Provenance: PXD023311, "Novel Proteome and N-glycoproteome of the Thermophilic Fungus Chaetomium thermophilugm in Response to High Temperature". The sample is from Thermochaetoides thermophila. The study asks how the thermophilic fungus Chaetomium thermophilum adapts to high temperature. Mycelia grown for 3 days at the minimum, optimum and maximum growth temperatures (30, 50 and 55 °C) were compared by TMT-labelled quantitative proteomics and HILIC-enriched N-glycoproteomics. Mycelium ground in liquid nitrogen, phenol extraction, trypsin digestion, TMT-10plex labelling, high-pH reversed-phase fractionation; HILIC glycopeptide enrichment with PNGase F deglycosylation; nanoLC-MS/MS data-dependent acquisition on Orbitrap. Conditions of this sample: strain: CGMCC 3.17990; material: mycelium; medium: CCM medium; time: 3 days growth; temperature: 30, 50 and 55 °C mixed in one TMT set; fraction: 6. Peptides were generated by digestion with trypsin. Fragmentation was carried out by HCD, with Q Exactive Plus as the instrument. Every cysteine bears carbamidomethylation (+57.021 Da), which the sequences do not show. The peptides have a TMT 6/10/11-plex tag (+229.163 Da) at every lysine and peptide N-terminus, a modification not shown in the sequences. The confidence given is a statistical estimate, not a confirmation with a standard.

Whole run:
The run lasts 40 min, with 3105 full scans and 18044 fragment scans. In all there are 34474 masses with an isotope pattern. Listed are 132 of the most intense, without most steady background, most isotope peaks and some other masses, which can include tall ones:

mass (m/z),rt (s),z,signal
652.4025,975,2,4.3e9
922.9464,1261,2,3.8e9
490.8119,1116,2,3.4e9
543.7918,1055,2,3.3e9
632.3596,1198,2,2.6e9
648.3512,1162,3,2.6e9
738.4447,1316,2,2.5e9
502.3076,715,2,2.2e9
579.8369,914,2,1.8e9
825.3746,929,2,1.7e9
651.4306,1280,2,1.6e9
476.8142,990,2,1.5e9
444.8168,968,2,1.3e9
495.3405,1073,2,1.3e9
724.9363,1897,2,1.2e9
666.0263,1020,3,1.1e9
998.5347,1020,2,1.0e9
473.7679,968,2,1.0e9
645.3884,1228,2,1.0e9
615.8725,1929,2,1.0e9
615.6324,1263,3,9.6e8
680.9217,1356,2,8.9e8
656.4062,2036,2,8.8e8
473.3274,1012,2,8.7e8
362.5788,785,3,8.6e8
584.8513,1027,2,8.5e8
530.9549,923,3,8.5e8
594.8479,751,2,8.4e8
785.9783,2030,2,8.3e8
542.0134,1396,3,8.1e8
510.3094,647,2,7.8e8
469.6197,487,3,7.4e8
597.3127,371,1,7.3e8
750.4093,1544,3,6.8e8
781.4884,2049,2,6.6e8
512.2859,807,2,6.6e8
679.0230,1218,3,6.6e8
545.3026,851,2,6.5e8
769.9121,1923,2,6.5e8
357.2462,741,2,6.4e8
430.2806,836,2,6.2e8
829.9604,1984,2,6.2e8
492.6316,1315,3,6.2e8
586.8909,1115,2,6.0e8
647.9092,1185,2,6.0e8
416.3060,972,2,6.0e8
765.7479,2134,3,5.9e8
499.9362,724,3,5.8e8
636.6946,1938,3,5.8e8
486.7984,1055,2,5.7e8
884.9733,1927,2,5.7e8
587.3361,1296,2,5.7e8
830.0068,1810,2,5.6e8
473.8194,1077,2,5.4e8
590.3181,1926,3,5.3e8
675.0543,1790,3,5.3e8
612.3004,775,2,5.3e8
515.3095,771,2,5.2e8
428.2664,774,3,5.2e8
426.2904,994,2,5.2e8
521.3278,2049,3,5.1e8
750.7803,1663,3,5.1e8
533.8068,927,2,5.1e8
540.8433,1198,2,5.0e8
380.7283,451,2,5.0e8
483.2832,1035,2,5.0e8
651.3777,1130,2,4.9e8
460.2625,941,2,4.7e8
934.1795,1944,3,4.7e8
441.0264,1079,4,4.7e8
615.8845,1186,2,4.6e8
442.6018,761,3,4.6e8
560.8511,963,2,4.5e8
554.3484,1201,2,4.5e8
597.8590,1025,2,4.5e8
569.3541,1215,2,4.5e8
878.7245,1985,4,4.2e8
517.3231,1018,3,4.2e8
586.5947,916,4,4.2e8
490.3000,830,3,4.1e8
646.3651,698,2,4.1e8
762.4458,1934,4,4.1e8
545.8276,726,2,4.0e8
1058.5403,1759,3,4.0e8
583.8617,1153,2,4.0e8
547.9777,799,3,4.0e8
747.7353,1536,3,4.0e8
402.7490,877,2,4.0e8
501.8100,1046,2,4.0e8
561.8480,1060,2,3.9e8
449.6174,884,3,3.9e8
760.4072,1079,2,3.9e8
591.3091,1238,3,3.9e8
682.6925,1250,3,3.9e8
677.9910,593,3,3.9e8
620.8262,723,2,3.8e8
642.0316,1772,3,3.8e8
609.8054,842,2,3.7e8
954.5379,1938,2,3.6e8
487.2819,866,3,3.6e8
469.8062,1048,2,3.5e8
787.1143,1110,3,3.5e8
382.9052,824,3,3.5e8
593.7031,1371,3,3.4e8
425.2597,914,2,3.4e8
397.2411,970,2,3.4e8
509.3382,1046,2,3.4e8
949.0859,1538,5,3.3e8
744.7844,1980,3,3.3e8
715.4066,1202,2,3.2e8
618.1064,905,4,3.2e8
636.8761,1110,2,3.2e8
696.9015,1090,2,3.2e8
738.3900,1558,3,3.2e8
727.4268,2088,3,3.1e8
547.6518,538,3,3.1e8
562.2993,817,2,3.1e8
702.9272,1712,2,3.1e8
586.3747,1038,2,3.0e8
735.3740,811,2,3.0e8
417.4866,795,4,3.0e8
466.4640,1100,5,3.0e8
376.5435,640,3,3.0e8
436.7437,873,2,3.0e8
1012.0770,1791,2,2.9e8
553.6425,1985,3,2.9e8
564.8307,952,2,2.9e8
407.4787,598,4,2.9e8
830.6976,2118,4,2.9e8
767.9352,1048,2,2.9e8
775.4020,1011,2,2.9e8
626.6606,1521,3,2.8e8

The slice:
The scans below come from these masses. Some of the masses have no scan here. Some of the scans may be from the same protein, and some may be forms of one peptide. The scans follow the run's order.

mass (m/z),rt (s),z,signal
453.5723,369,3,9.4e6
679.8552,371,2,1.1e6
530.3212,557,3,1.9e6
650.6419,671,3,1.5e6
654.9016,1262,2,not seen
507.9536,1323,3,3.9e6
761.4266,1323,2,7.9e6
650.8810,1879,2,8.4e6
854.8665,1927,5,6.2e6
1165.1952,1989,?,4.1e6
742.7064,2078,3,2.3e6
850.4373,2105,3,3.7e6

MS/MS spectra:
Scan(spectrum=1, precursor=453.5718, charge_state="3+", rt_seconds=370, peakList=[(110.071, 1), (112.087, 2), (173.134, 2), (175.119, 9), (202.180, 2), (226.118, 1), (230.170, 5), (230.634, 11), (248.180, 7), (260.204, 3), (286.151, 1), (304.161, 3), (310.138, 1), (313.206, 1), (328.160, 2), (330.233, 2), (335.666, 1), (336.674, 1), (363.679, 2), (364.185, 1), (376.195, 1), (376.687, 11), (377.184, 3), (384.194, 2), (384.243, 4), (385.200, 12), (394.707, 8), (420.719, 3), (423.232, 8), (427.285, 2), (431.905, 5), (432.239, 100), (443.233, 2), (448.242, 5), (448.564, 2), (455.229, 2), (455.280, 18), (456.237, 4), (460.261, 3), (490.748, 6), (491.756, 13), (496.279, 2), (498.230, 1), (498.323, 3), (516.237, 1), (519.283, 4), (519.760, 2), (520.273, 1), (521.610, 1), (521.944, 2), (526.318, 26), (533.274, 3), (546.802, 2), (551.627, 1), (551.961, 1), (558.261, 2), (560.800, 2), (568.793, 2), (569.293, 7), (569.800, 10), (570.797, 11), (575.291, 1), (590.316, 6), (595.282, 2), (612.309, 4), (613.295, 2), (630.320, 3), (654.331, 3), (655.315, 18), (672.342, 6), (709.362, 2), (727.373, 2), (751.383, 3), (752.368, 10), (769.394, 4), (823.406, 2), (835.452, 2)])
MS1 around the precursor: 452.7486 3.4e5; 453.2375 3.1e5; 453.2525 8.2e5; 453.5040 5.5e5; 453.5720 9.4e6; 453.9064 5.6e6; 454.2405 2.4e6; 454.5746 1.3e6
Peaks accounted for:
y1	175.119
y2	304.161
y3	460.261
y3++	230.634
y4	575.291
y5	672.342
y5++	336.674
y6	769.394
y6++	385.200
y7++	420.719
y8++	456.237
y9++	491.756
b2	448.242
b3	519.283
b4	590.316
y2-H2O	286.151
y3-NH3	443.233
y4-NH3	558.261
y5-H2O	654.331
y5-NH3	655.315
y5-NH3++	328.160
y6-H2O	751.383
y6-NH3	752.368
y6-H2O++	376.195
y6-NH3++	376.687
y7-NH3	823.406
b2-CH4SO	384.243
b3-CH4SO	455.280
b4-CH4SO	526.318
b7-CH4SO	835.452
b8-NH3++	519.760
p-CH4SO+++	432.239
internal PPD	310.138
internal PDRE	498.230
internal PPDRE	595.282
R-NH3 immonium	112.087
cleaved tag	230.170
Peptide call: M[+15.9949]AAAPPDRER (high)

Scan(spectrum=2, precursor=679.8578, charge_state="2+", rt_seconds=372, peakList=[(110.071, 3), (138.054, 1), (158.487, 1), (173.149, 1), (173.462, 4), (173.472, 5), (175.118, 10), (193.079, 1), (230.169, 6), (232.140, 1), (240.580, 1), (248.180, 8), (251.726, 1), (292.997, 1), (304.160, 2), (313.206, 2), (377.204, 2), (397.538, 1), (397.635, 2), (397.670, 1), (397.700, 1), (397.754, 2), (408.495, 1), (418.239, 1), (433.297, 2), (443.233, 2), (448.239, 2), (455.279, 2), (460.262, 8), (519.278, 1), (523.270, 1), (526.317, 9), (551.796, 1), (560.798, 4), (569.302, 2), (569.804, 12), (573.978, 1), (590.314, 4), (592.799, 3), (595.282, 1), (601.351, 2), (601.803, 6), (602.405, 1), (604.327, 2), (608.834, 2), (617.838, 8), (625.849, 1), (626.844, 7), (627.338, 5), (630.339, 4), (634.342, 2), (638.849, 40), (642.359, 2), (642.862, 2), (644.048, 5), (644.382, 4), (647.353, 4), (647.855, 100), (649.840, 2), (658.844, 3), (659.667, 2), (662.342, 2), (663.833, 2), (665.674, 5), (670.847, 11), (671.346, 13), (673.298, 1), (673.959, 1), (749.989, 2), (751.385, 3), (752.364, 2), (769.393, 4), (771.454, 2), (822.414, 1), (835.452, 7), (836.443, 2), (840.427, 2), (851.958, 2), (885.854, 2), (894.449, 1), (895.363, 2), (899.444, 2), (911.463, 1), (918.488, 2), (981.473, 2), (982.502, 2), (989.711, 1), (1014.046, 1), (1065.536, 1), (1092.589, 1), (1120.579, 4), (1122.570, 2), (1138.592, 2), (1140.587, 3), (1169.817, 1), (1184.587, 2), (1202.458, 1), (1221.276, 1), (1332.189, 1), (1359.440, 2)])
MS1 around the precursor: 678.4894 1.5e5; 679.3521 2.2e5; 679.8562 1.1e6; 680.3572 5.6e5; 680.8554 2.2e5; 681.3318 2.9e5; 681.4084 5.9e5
Same neutral mass as scan 1, at another charge and at about the same time. Recurring here: scan 1's b2, b3, b4, y1, y2, y3 and y6.
Peaks accounted for:
y1	175.118
y2	304.160
y3	460.262
y6	769.393
y7	840.427
y8	911.463
y9	982.502
b1	377.204
b2	448.239
b3	519.278
b4	590.314
b7	899.444
b9	1184.587
b9++	592.799
y3-NH3	443.233
y6-H2O	751.385
y6-NH3	752.364
y7-H2O	822.414
b3-CH4SO	455.279
b4-CH4SO	526.317
b7-CH4SO	835.452
p-CH4SO++	647.855
p-H2O++	670.847
p-NH3++	671.346
cleaved tag	230.169
Peptide call: M[+15.9949]AAAPPDRER (high)

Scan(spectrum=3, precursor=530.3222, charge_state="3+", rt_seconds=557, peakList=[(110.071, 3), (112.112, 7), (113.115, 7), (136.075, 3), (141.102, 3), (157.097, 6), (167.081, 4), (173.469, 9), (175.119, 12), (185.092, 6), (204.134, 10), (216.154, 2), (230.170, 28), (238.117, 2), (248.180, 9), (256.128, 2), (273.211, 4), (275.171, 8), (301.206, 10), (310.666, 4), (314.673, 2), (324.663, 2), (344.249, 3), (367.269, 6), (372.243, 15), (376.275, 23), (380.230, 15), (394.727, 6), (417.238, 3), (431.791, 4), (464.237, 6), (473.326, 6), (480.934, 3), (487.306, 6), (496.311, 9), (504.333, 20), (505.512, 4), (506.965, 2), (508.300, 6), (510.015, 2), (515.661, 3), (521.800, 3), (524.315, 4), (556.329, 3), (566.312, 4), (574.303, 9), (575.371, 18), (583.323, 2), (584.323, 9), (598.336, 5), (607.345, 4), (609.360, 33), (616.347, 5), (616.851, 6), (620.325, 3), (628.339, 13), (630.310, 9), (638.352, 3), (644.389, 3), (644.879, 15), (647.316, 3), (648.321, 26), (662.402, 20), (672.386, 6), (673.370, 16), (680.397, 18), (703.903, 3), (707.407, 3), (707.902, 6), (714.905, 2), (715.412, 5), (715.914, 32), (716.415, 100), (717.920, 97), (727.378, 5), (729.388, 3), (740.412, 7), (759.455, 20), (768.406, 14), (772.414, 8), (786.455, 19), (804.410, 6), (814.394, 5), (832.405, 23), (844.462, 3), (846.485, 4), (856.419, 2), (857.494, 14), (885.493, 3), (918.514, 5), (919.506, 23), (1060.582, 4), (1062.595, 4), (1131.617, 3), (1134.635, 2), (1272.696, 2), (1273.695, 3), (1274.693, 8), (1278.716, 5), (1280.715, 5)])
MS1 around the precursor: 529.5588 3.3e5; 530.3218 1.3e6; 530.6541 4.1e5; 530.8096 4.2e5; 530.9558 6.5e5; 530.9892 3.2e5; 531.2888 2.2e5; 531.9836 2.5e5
Peaks accounted for:
y1	376.275
y2++	367.269
y3++	431.791
y4++	496.311
y6++	609.360
y7++	644.879
b1	301.206
b2	372.243
b4	598.336
b5	727.378
b6	856.419
b7++	607.345
y4-H2O++	487.306
a1	273.211
a2	344.249
p-H2O+++	524.315
cleaved tag	230.170
Peptide call: AAPEEEKK (high)

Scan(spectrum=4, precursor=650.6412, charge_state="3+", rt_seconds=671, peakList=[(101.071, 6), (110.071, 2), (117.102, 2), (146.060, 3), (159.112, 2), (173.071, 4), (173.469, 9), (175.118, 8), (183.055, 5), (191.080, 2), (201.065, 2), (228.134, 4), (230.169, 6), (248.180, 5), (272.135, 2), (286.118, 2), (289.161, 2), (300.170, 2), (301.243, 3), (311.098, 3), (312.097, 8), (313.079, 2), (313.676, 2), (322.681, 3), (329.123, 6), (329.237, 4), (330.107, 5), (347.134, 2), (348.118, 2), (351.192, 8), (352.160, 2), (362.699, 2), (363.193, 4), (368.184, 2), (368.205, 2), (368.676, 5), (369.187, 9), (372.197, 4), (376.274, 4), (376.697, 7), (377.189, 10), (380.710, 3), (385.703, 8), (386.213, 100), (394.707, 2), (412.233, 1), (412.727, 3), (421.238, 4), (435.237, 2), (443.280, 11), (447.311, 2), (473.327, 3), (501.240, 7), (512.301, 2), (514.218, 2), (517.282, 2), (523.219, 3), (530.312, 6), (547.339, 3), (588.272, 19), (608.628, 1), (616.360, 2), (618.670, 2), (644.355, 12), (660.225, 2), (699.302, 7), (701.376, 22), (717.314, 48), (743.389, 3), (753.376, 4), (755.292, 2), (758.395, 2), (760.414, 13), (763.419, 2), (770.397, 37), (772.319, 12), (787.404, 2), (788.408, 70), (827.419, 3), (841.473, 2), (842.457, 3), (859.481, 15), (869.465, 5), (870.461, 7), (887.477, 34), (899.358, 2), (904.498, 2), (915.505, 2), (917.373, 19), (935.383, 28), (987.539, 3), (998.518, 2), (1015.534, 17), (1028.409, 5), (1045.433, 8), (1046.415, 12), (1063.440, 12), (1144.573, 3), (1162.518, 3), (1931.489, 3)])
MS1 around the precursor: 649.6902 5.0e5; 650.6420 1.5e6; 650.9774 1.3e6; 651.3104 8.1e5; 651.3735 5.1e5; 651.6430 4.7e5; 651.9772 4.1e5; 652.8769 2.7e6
Peaks accounted for: no ion series assigned
Peptide call: unassigned

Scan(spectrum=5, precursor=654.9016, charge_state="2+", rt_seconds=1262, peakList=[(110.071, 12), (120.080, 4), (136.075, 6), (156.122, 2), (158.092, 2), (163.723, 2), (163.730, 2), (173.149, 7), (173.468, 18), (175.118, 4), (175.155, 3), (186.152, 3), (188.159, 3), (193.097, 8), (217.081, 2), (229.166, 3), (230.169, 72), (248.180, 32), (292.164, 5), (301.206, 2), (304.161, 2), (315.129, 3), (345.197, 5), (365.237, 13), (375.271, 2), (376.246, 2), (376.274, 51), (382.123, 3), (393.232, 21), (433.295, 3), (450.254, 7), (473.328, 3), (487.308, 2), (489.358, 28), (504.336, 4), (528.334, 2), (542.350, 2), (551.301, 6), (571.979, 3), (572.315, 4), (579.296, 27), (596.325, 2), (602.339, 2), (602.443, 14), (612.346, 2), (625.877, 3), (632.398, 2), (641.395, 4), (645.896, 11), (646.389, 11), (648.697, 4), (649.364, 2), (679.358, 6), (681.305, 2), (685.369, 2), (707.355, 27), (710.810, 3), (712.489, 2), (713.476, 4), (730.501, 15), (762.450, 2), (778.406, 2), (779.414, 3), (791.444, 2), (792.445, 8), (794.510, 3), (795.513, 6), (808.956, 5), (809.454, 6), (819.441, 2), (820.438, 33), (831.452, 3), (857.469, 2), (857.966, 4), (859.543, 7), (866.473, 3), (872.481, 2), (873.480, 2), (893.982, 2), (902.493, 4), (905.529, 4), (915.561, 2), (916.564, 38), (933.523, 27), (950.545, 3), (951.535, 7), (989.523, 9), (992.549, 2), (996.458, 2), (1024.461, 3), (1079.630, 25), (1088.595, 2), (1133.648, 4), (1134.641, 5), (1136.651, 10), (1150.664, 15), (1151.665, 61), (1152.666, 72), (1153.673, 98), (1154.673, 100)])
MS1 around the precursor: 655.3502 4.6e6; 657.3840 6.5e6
Peaks accounted for:
y1	376.274
y2	489.358
y3	602.443
y4	730.501
y5	859.543
y6	916.564
b1	393.232
b2	450.254
b3	579.296
b4	707.355
b5	820.438
b6	933.523
y4-H2O	712.489
y4-NH3	713.476
a1	365.237
a3	551.301
a4	679.358
a5	792.445
a6	905.529
p-H2O++	645.896
p-NH3++	646.389
internal GEQ	315.129
Y immonium	136.075
cleaved tag	230.169
Peptide call: YGEQLLK (high)

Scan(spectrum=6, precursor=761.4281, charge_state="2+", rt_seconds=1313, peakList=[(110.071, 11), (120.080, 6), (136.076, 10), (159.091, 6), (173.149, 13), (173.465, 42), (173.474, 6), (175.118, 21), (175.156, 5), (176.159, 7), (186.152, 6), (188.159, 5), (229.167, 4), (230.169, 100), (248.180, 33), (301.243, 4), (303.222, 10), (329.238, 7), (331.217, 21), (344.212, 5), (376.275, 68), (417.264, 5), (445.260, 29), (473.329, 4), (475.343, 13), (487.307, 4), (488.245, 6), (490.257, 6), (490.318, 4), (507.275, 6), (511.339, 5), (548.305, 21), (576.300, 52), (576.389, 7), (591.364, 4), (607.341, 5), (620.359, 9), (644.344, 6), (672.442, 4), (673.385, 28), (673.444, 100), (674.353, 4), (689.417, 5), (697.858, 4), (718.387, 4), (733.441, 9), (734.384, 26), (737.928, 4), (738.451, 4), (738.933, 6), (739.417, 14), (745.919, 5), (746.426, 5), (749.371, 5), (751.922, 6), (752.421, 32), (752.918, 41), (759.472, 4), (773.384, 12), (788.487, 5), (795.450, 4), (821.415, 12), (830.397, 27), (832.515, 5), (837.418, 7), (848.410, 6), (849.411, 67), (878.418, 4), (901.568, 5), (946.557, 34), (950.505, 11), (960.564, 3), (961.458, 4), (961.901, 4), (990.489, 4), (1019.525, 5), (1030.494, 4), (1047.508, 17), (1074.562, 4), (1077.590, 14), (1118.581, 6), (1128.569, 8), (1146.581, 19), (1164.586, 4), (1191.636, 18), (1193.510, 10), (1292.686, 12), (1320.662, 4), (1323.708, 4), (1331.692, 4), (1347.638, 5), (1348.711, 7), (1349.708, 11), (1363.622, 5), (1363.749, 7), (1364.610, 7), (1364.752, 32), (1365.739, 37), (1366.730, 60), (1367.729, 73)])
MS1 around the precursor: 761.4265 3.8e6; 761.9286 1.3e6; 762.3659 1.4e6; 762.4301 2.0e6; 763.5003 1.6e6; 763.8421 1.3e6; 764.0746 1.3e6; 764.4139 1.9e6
Peaks accounted for:
y1	376.275
y2	475.343
y3	576.389
y4	673.444
y6	946.557
y7	1077.590
y8	1191.636
b1	331.217
b2	445.260
b3	576.300
b5	849.411
b7	1047.508
b8	1146.581
b8-H2O	1128.569
a1	303.222
a2	417.264
a3	548.305
a5	821.415
a8	1118.581
p-H2O++	752.421
p-NH3++	752.918
W immonium	159.091
cleaved tag	230.169
Peptide call: TNMWSPTVK (high)

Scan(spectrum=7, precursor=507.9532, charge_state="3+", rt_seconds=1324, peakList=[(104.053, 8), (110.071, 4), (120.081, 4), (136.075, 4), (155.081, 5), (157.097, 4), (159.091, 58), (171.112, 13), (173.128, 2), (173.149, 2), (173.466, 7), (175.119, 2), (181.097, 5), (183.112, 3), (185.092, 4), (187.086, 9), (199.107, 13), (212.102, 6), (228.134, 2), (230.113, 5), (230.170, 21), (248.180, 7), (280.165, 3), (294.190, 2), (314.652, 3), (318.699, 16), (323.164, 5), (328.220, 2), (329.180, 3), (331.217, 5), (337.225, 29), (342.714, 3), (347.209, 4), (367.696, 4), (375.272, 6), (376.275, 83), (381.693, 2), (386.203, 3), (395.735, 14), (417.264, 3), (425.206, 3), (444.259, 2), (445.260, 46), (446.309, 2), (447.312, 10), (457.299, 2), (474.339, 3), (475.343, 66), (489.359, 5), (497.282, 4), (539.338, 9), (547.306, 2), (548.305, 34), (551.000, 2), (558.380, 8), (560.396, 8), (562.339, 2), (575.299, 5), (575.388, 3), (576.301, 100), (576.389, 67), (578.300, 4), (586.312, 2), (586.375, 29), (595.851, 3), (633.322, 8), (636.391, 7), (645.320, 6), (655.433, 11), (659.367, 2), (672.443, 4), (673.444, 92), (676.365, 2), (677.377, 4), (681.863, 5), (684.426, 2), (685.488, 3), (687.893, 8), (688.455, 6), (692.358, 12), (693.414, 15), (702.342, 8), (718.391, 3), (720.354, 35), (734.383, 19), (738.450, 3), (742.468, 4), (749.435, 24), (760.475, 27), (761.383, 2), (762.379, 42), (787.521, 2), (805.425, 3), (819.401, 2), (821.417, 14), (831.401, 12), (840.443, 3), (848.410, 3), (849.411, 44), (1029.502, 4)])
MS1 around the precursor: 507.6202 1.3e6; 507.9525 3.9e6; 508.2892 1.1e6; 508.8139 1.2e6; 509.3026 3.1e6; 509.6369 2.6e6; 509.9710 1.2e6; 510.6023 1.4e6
The same neutral mass as scan 6, at another charge and at about the same time. Shared peaks include scan 6's b1, b2, b3, b5, y1, y2, y3 and y4.
Peaks accounted for:
y1	376.275
y2	475.343
y3	576.389
y4	673.444
y4++	337.225
y5	760.475
b1	331.217
b2	445.260
b3	576.301
b4	762.379
b5	849.411
y3-H2O	558.380
y4-H2O	655.433
y4-H2O++	328.220
y5-H2O	742.468
b5-H2O	831.401
b7-H2O	1029.502
a2	417.264
a3	548.305
a4	734.383
a5	821.417
internal SP-CO	157.097
internal PT-CO	171.112
internal PT-H2O	181.097
internal SP	185.092
internal PT	199.107
M immonium	104.053
W immonium	159.091
cleaved tag	230.170
Peptide call: TNMWSPTVK (high)

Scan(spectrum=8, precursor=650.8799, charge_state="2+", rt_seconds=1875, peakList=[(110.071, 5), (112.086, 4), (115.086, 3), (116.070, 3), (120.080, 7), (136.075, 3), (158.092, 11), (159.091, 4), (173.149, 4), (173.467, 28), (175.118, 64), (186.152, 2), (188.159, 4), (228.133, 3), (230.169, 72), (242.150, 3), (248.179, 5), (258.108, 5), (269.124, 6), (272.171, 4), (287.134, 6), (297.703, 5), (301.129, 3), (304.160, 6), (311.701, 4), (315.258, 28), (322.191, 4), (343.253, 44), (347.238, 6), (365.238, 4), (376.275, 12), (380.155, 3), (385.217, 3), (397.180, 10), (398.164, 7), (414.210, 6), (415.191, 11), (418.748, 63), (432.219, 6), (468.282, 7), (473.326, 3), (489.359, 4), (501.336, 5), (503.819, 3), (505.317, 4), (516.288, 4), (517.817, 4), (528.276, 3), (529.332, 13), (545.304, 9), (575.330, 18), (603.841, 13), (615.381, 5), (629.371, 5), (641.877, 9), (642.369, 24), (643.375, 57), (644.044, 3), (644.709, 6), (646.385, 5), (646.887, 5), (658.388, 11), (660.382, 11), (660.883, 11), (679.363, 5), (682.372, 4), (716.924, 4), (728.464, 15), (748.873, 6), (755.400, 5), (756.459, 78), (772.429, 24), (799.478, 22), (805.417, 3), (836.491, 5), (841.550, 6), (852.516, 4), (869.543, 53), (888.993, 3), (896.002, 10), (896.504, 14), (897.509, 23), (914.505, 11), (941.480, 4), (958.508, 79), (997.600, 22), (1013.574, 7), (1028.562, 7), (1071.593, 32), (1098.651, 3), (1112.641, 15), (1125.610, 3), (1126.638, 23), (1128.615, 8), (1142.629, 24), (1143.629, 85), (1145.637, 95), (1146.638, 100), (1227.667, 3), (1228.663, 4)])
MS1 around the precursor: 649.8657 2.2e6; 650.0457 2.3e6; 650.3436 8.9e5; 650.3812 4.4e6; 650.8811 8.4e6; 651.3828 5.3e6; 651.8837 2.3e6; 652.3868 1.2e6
Peaks accounted for:
y1	175.118
y2	304.160
y3	432.219
y4	545.304
y5	658.388
y6	772.429
y7	958.508
b1	343.253
b2	529.332
b3	643.375
b4	756.459
b5	869.543
b6	997.600
b7	1126.638
y1-NH3	158.092
y2-NH3	287.134
y3-H2O	414.210
y3-NH3	415.191
y4-NH3	528.276
y6-NH3	755.400
y7-NH3	941.480
b5-NH3	852.516
a1	315.258
a2	501.336
a3	615.381
a4	728.464
a5	841.550
a7	1098.651
p-H2O++	641.877
p-NH3++	642.369
internal NL	228.133
internal IQ	242.150
internal QE	258.108
internal WN	301.129
R-NH3 immonium	112.086
W immonium	159.091
cleaved tag	230.169
Peptide call: LWNLIQER (high)

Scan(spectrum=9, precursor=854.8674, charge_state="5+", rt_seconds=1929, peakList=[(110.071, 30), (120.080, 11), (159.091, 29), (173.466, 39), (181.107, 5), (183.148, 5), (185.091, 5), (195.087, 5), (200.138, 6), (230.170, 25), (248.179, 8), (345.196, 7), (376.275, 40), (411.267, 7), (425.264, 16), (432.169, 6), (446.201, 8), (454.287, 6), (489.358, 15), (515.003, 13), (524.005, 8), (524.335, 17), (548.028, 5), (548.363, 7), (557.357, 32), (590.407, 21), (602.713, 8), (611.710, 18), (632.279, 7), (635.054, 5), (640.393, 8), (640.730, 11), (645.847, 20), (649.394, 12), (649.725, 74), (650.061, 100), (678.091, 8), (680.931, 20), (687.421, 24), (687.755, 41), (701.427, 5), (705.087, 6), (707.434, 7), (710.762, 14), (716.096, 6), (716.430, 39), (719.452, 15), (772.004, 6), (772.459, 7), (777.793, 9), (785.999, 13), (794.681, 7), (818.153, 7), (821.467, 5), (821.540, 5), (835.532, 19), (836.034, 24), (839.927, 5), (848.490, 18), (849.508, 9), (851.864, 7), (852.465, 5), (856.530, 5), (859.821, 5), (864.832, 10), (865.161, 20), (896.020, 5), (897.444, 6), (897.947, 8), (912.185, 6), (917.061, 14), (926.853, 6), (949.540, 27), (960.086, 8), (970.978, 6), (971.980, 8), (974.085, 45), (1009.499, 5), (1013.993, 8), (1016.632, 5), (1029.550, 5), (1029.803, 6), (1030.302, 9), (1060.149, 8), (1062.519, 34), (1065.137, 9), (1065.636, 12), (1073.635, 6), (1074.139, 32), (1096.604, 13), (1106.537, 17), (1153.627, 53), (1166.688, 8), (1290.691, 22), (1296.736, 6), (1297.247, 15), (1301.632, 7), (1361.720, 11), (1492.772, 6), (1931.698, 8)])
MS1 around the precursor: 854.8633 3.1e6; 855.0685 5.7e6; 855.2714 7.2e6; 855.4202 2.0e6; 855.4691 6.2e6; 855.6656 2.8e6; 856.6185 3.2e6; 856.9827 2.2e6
Peaks accounted for:
y1	376.275
y2	489.358
y3	590.407
y4	719.452
y5	848.490
y6	949.540
y7	1096.604
y8	1153.627
y9	1290.691
y9++	645.847
y10	1361.720
y11	1492.772
y12++	839.927
y15++	1013.993
y16++	1062.519
b1	345.196
b3++	425.264
b6++	680.931
b6+++	454.287
b8++	785.999
b8+++	524.335
b9++	835.532
b9+++	557.357
b10++	917.061
b10+++	611.710
b11++	974.085
b11+++	649.725
b12+++	687.421
b13++	1074.139
b13+++	716.430
b15+++	777.793
b17++	1296.736
b17+++	864.832
b18+++	926.853
b13-H2O++	1065.137
b13-NH3++	1065.636
internal SP	185.091
internal HG	195.087
internal NWM	432.169
internal PSFN	446.201
internal PSFNW	632.279
internal PGKPLV	821.540
H immonium	110.071
F immonium	120.080
W immonium	159.091
cleaved tag	230.170
b11+++ isotope	650.061
b12+++ isotope	687.755
b9++ isotope	836.034
b17+++ isotope	865.161
b17++ isotope	1297.247
Peptide call: DKFPGKPLVYNLSPSFNWMAHGFTEETLK (high)

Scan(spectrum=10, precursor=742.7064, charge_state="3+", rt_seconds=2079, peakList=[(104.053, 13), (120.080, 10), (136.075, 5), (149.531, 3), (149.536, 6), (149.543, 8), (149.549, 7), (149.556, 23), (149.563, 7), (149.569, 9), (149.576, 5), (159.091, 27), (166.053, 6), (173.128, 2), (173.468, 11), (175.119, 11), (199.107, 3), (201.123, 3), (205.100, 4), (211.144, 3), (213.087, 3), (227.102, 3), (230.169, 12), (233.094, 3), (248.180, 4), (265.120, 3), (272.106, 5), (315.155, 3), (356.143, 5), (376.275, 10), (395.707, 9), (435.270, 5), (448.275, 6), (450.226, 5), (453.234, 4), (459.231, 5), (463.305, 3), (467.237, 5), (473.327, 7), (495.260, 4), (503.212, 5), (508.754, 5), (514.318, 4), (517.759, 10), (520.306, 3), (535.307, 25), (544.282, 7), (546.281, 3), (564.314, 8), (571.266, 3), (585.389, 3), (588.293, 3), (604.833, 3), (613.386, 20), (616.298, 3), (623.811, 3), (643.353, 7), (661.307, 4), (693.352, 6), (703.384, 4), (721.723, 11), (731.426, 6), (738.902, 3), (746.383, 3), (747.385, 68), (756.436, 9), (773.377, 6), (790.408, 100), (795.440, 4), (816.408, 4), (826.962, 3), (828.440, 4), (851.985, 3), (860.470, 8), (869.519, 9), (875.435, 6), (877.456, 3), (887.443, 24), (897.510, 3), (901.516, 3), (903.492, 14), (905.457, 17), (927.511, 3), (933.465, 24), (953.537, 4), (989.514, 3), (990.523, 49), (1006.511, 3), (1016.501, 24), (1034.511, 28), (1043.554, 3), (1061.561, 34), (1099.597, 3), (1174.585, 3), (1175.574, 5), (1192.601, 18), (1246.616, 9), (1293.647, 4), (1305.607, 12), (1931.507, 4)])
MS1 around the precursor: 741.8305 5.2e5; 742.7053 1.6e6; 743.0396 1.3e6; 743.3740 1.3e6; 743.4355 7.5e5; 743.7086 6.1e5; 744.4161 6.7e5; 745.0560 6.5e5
Peaks accounted for:
y1	175.119
y3	435.270
y4	564.314
y5	693.352
y6	790.408
y6++	395.707
y7	903.492
y8	990.523
y9	1061.561
y10	1192.601
y11	1293.647
b2	448.275
b3	535.307
b5	747.385
b6	933.465
b7	1034.511
y6-NH3	773.377
y9-H2O	1043.554
y10-H2O	1174.585
y10-NH3	1175.574
y10-NH3++	588.293
b7-H2O	1016.501
b10-H2O	1305.607
a7	1006.511
internal SL-CO	173.128
internal PE-CO	199.107
internal SL	201.123
internal TM-CO	205.100
internal LP	211.144
internal PD	213.087
internal PE	227.102
internal TM	233.094
internal PEE	356.143
internal PEEF	503.212
internal PEEFI	616.298
M immonium	104.053
F immonium	120.080
W immonium	159.091
cleaved tag	230.169
Peptide call: FASPDWTMASLPEEFIR (high)

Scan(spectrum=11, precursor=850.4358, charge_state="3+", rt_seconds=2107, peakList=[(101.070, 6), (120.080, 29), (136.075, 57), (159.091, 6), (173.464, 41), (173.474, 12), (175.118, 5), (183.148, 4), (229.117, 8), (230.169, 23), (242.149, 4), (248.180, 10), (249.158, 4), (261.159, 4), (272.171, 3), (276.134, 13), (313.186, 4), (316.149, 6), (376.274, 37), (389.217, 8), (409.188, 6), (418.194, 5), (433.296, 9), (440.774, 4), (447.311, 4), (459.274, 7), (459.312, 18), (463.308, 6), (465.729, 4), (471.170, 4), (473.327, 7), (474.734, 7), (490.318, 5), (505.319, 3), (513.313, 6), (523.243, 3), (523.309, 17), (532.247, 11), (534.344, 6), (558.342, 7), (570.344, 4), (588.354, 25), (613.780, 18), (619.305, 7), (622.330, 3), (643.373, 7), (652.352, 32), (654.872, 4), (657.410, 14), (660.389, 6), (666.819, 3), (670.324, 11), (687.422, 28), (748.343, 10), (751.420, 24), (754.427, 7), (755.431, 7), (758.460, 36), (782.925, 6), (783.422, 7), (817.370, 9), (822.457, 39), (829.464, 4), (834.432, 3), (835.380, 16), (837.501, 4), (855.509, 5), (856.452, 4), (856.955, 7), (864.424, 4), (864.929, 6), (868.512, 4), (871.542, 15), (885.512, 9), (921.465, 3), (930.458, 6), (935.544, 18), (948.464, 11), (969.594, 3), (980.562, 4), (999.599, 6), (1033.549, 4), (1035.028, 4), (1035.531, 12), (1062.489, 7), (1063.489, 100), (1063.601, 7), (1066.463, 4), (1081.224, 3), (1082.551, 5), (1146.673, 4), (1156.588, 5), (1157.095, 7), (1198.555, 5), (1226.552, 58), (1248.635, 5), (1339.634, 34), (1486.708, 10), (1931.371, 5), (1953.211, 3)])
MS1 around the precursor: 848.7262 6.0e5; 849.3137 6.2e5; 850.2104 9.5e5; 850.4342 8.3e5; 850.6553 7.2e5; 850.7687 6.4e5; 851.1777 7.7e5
Peaks accounted for:
y1	376.274
y2	523.309
y3	652.352
y4	751.420
y5	822.457
y6	935.544
y7	1063.601
b2	459.274
b3	619.305
b4	748.343
b5	835.380
b6	948.464
b7	1063.489
b8	1226.552
b9	1339.634
b10	1486.708
y2-CH4SO	459.312
y3-CH4SO	588.354
y4-CH4SO	687.422
y5-CH4SO	758.460
y6-CH4SO	871.542
y7-CH4SO	999.599
y8-CH4SO	1146.673
b5-H2O	817.370
b6-H2O	930.458
a8	1198.555
internal LD	229.117
internal QL	242.149
internal LF	261.159
internal FQ	276.134
internal QLA	313.186
internal SLD	316.149
internal LFQ	389.217
Q immonium	101.070
F immonium	120.080
Y immonium	136.075
cleaved tag	230.169
Peptide call: TQCESLDYLFQLAVEM[+15.9949]K (high)

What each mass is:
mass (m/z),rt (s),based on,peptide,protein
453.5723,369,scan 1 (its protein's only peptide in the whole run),M[+15.9949]AAAPPDRER,Putative calcium ion binding protein (G0S0F1) (rests on one peptide)
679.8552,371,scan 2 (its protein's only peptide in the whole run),M[+15.9949]AAAPPDRER,Putative calcium ion binding protein (G0S0F1) (rests on one peptide)
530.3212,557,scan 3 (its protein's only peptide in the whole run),AAPEEEKK,CCAAT-binding factor domain-containing protein (G0RZL4) (rests on one peptide)
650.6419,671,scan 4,unassigned,-
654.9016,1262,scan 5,YGEQLLK,Eukaryotic translation initiation factor 3 subunit L (G0S6U7)
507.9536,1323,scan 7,TNMWSPTVK,Eukaryotic translation initiation factor 3 subunit L (G0S6U7)
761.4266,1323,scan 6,TNMWSPTVK,Eukaryotic translation initiation factor 3 subunit L (G0S6U7)
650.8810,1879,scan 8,LWNLIQER,Isocitrate lyase (G0S0P9)
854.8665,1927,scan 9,DKFPGKPLVYNLSPSFNWMAHGFTEETLK,Isocitrate lyase (G0S0P9)
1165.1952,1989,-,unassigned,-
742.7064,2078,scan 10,FASPDWTMASLPEEFIR,tetrahydrofolate synthase (G0SHY6)
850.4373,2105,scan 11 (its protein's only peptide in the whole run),TQCESLDYLFQLAVEM[+15.9949]K,MDE1 (rests on one peptide)

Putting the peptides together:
- Scans 5, 6 and 7: 2 peptides of Eukaryotic translation initiation factor 3 subunit L (CTHT_0026930, G0S6U7, Chaetomium thermophilum). These scans cover residues 316-322 and 376-384 of its 474 residues.
- Scans 8 and 9: 2 peptides of Isocitrate lyase (CTHT_0010800, G0S0P9, Chaetomium thermophilum). These scans cover residues 85-92 and 441-469 of its 566 residues.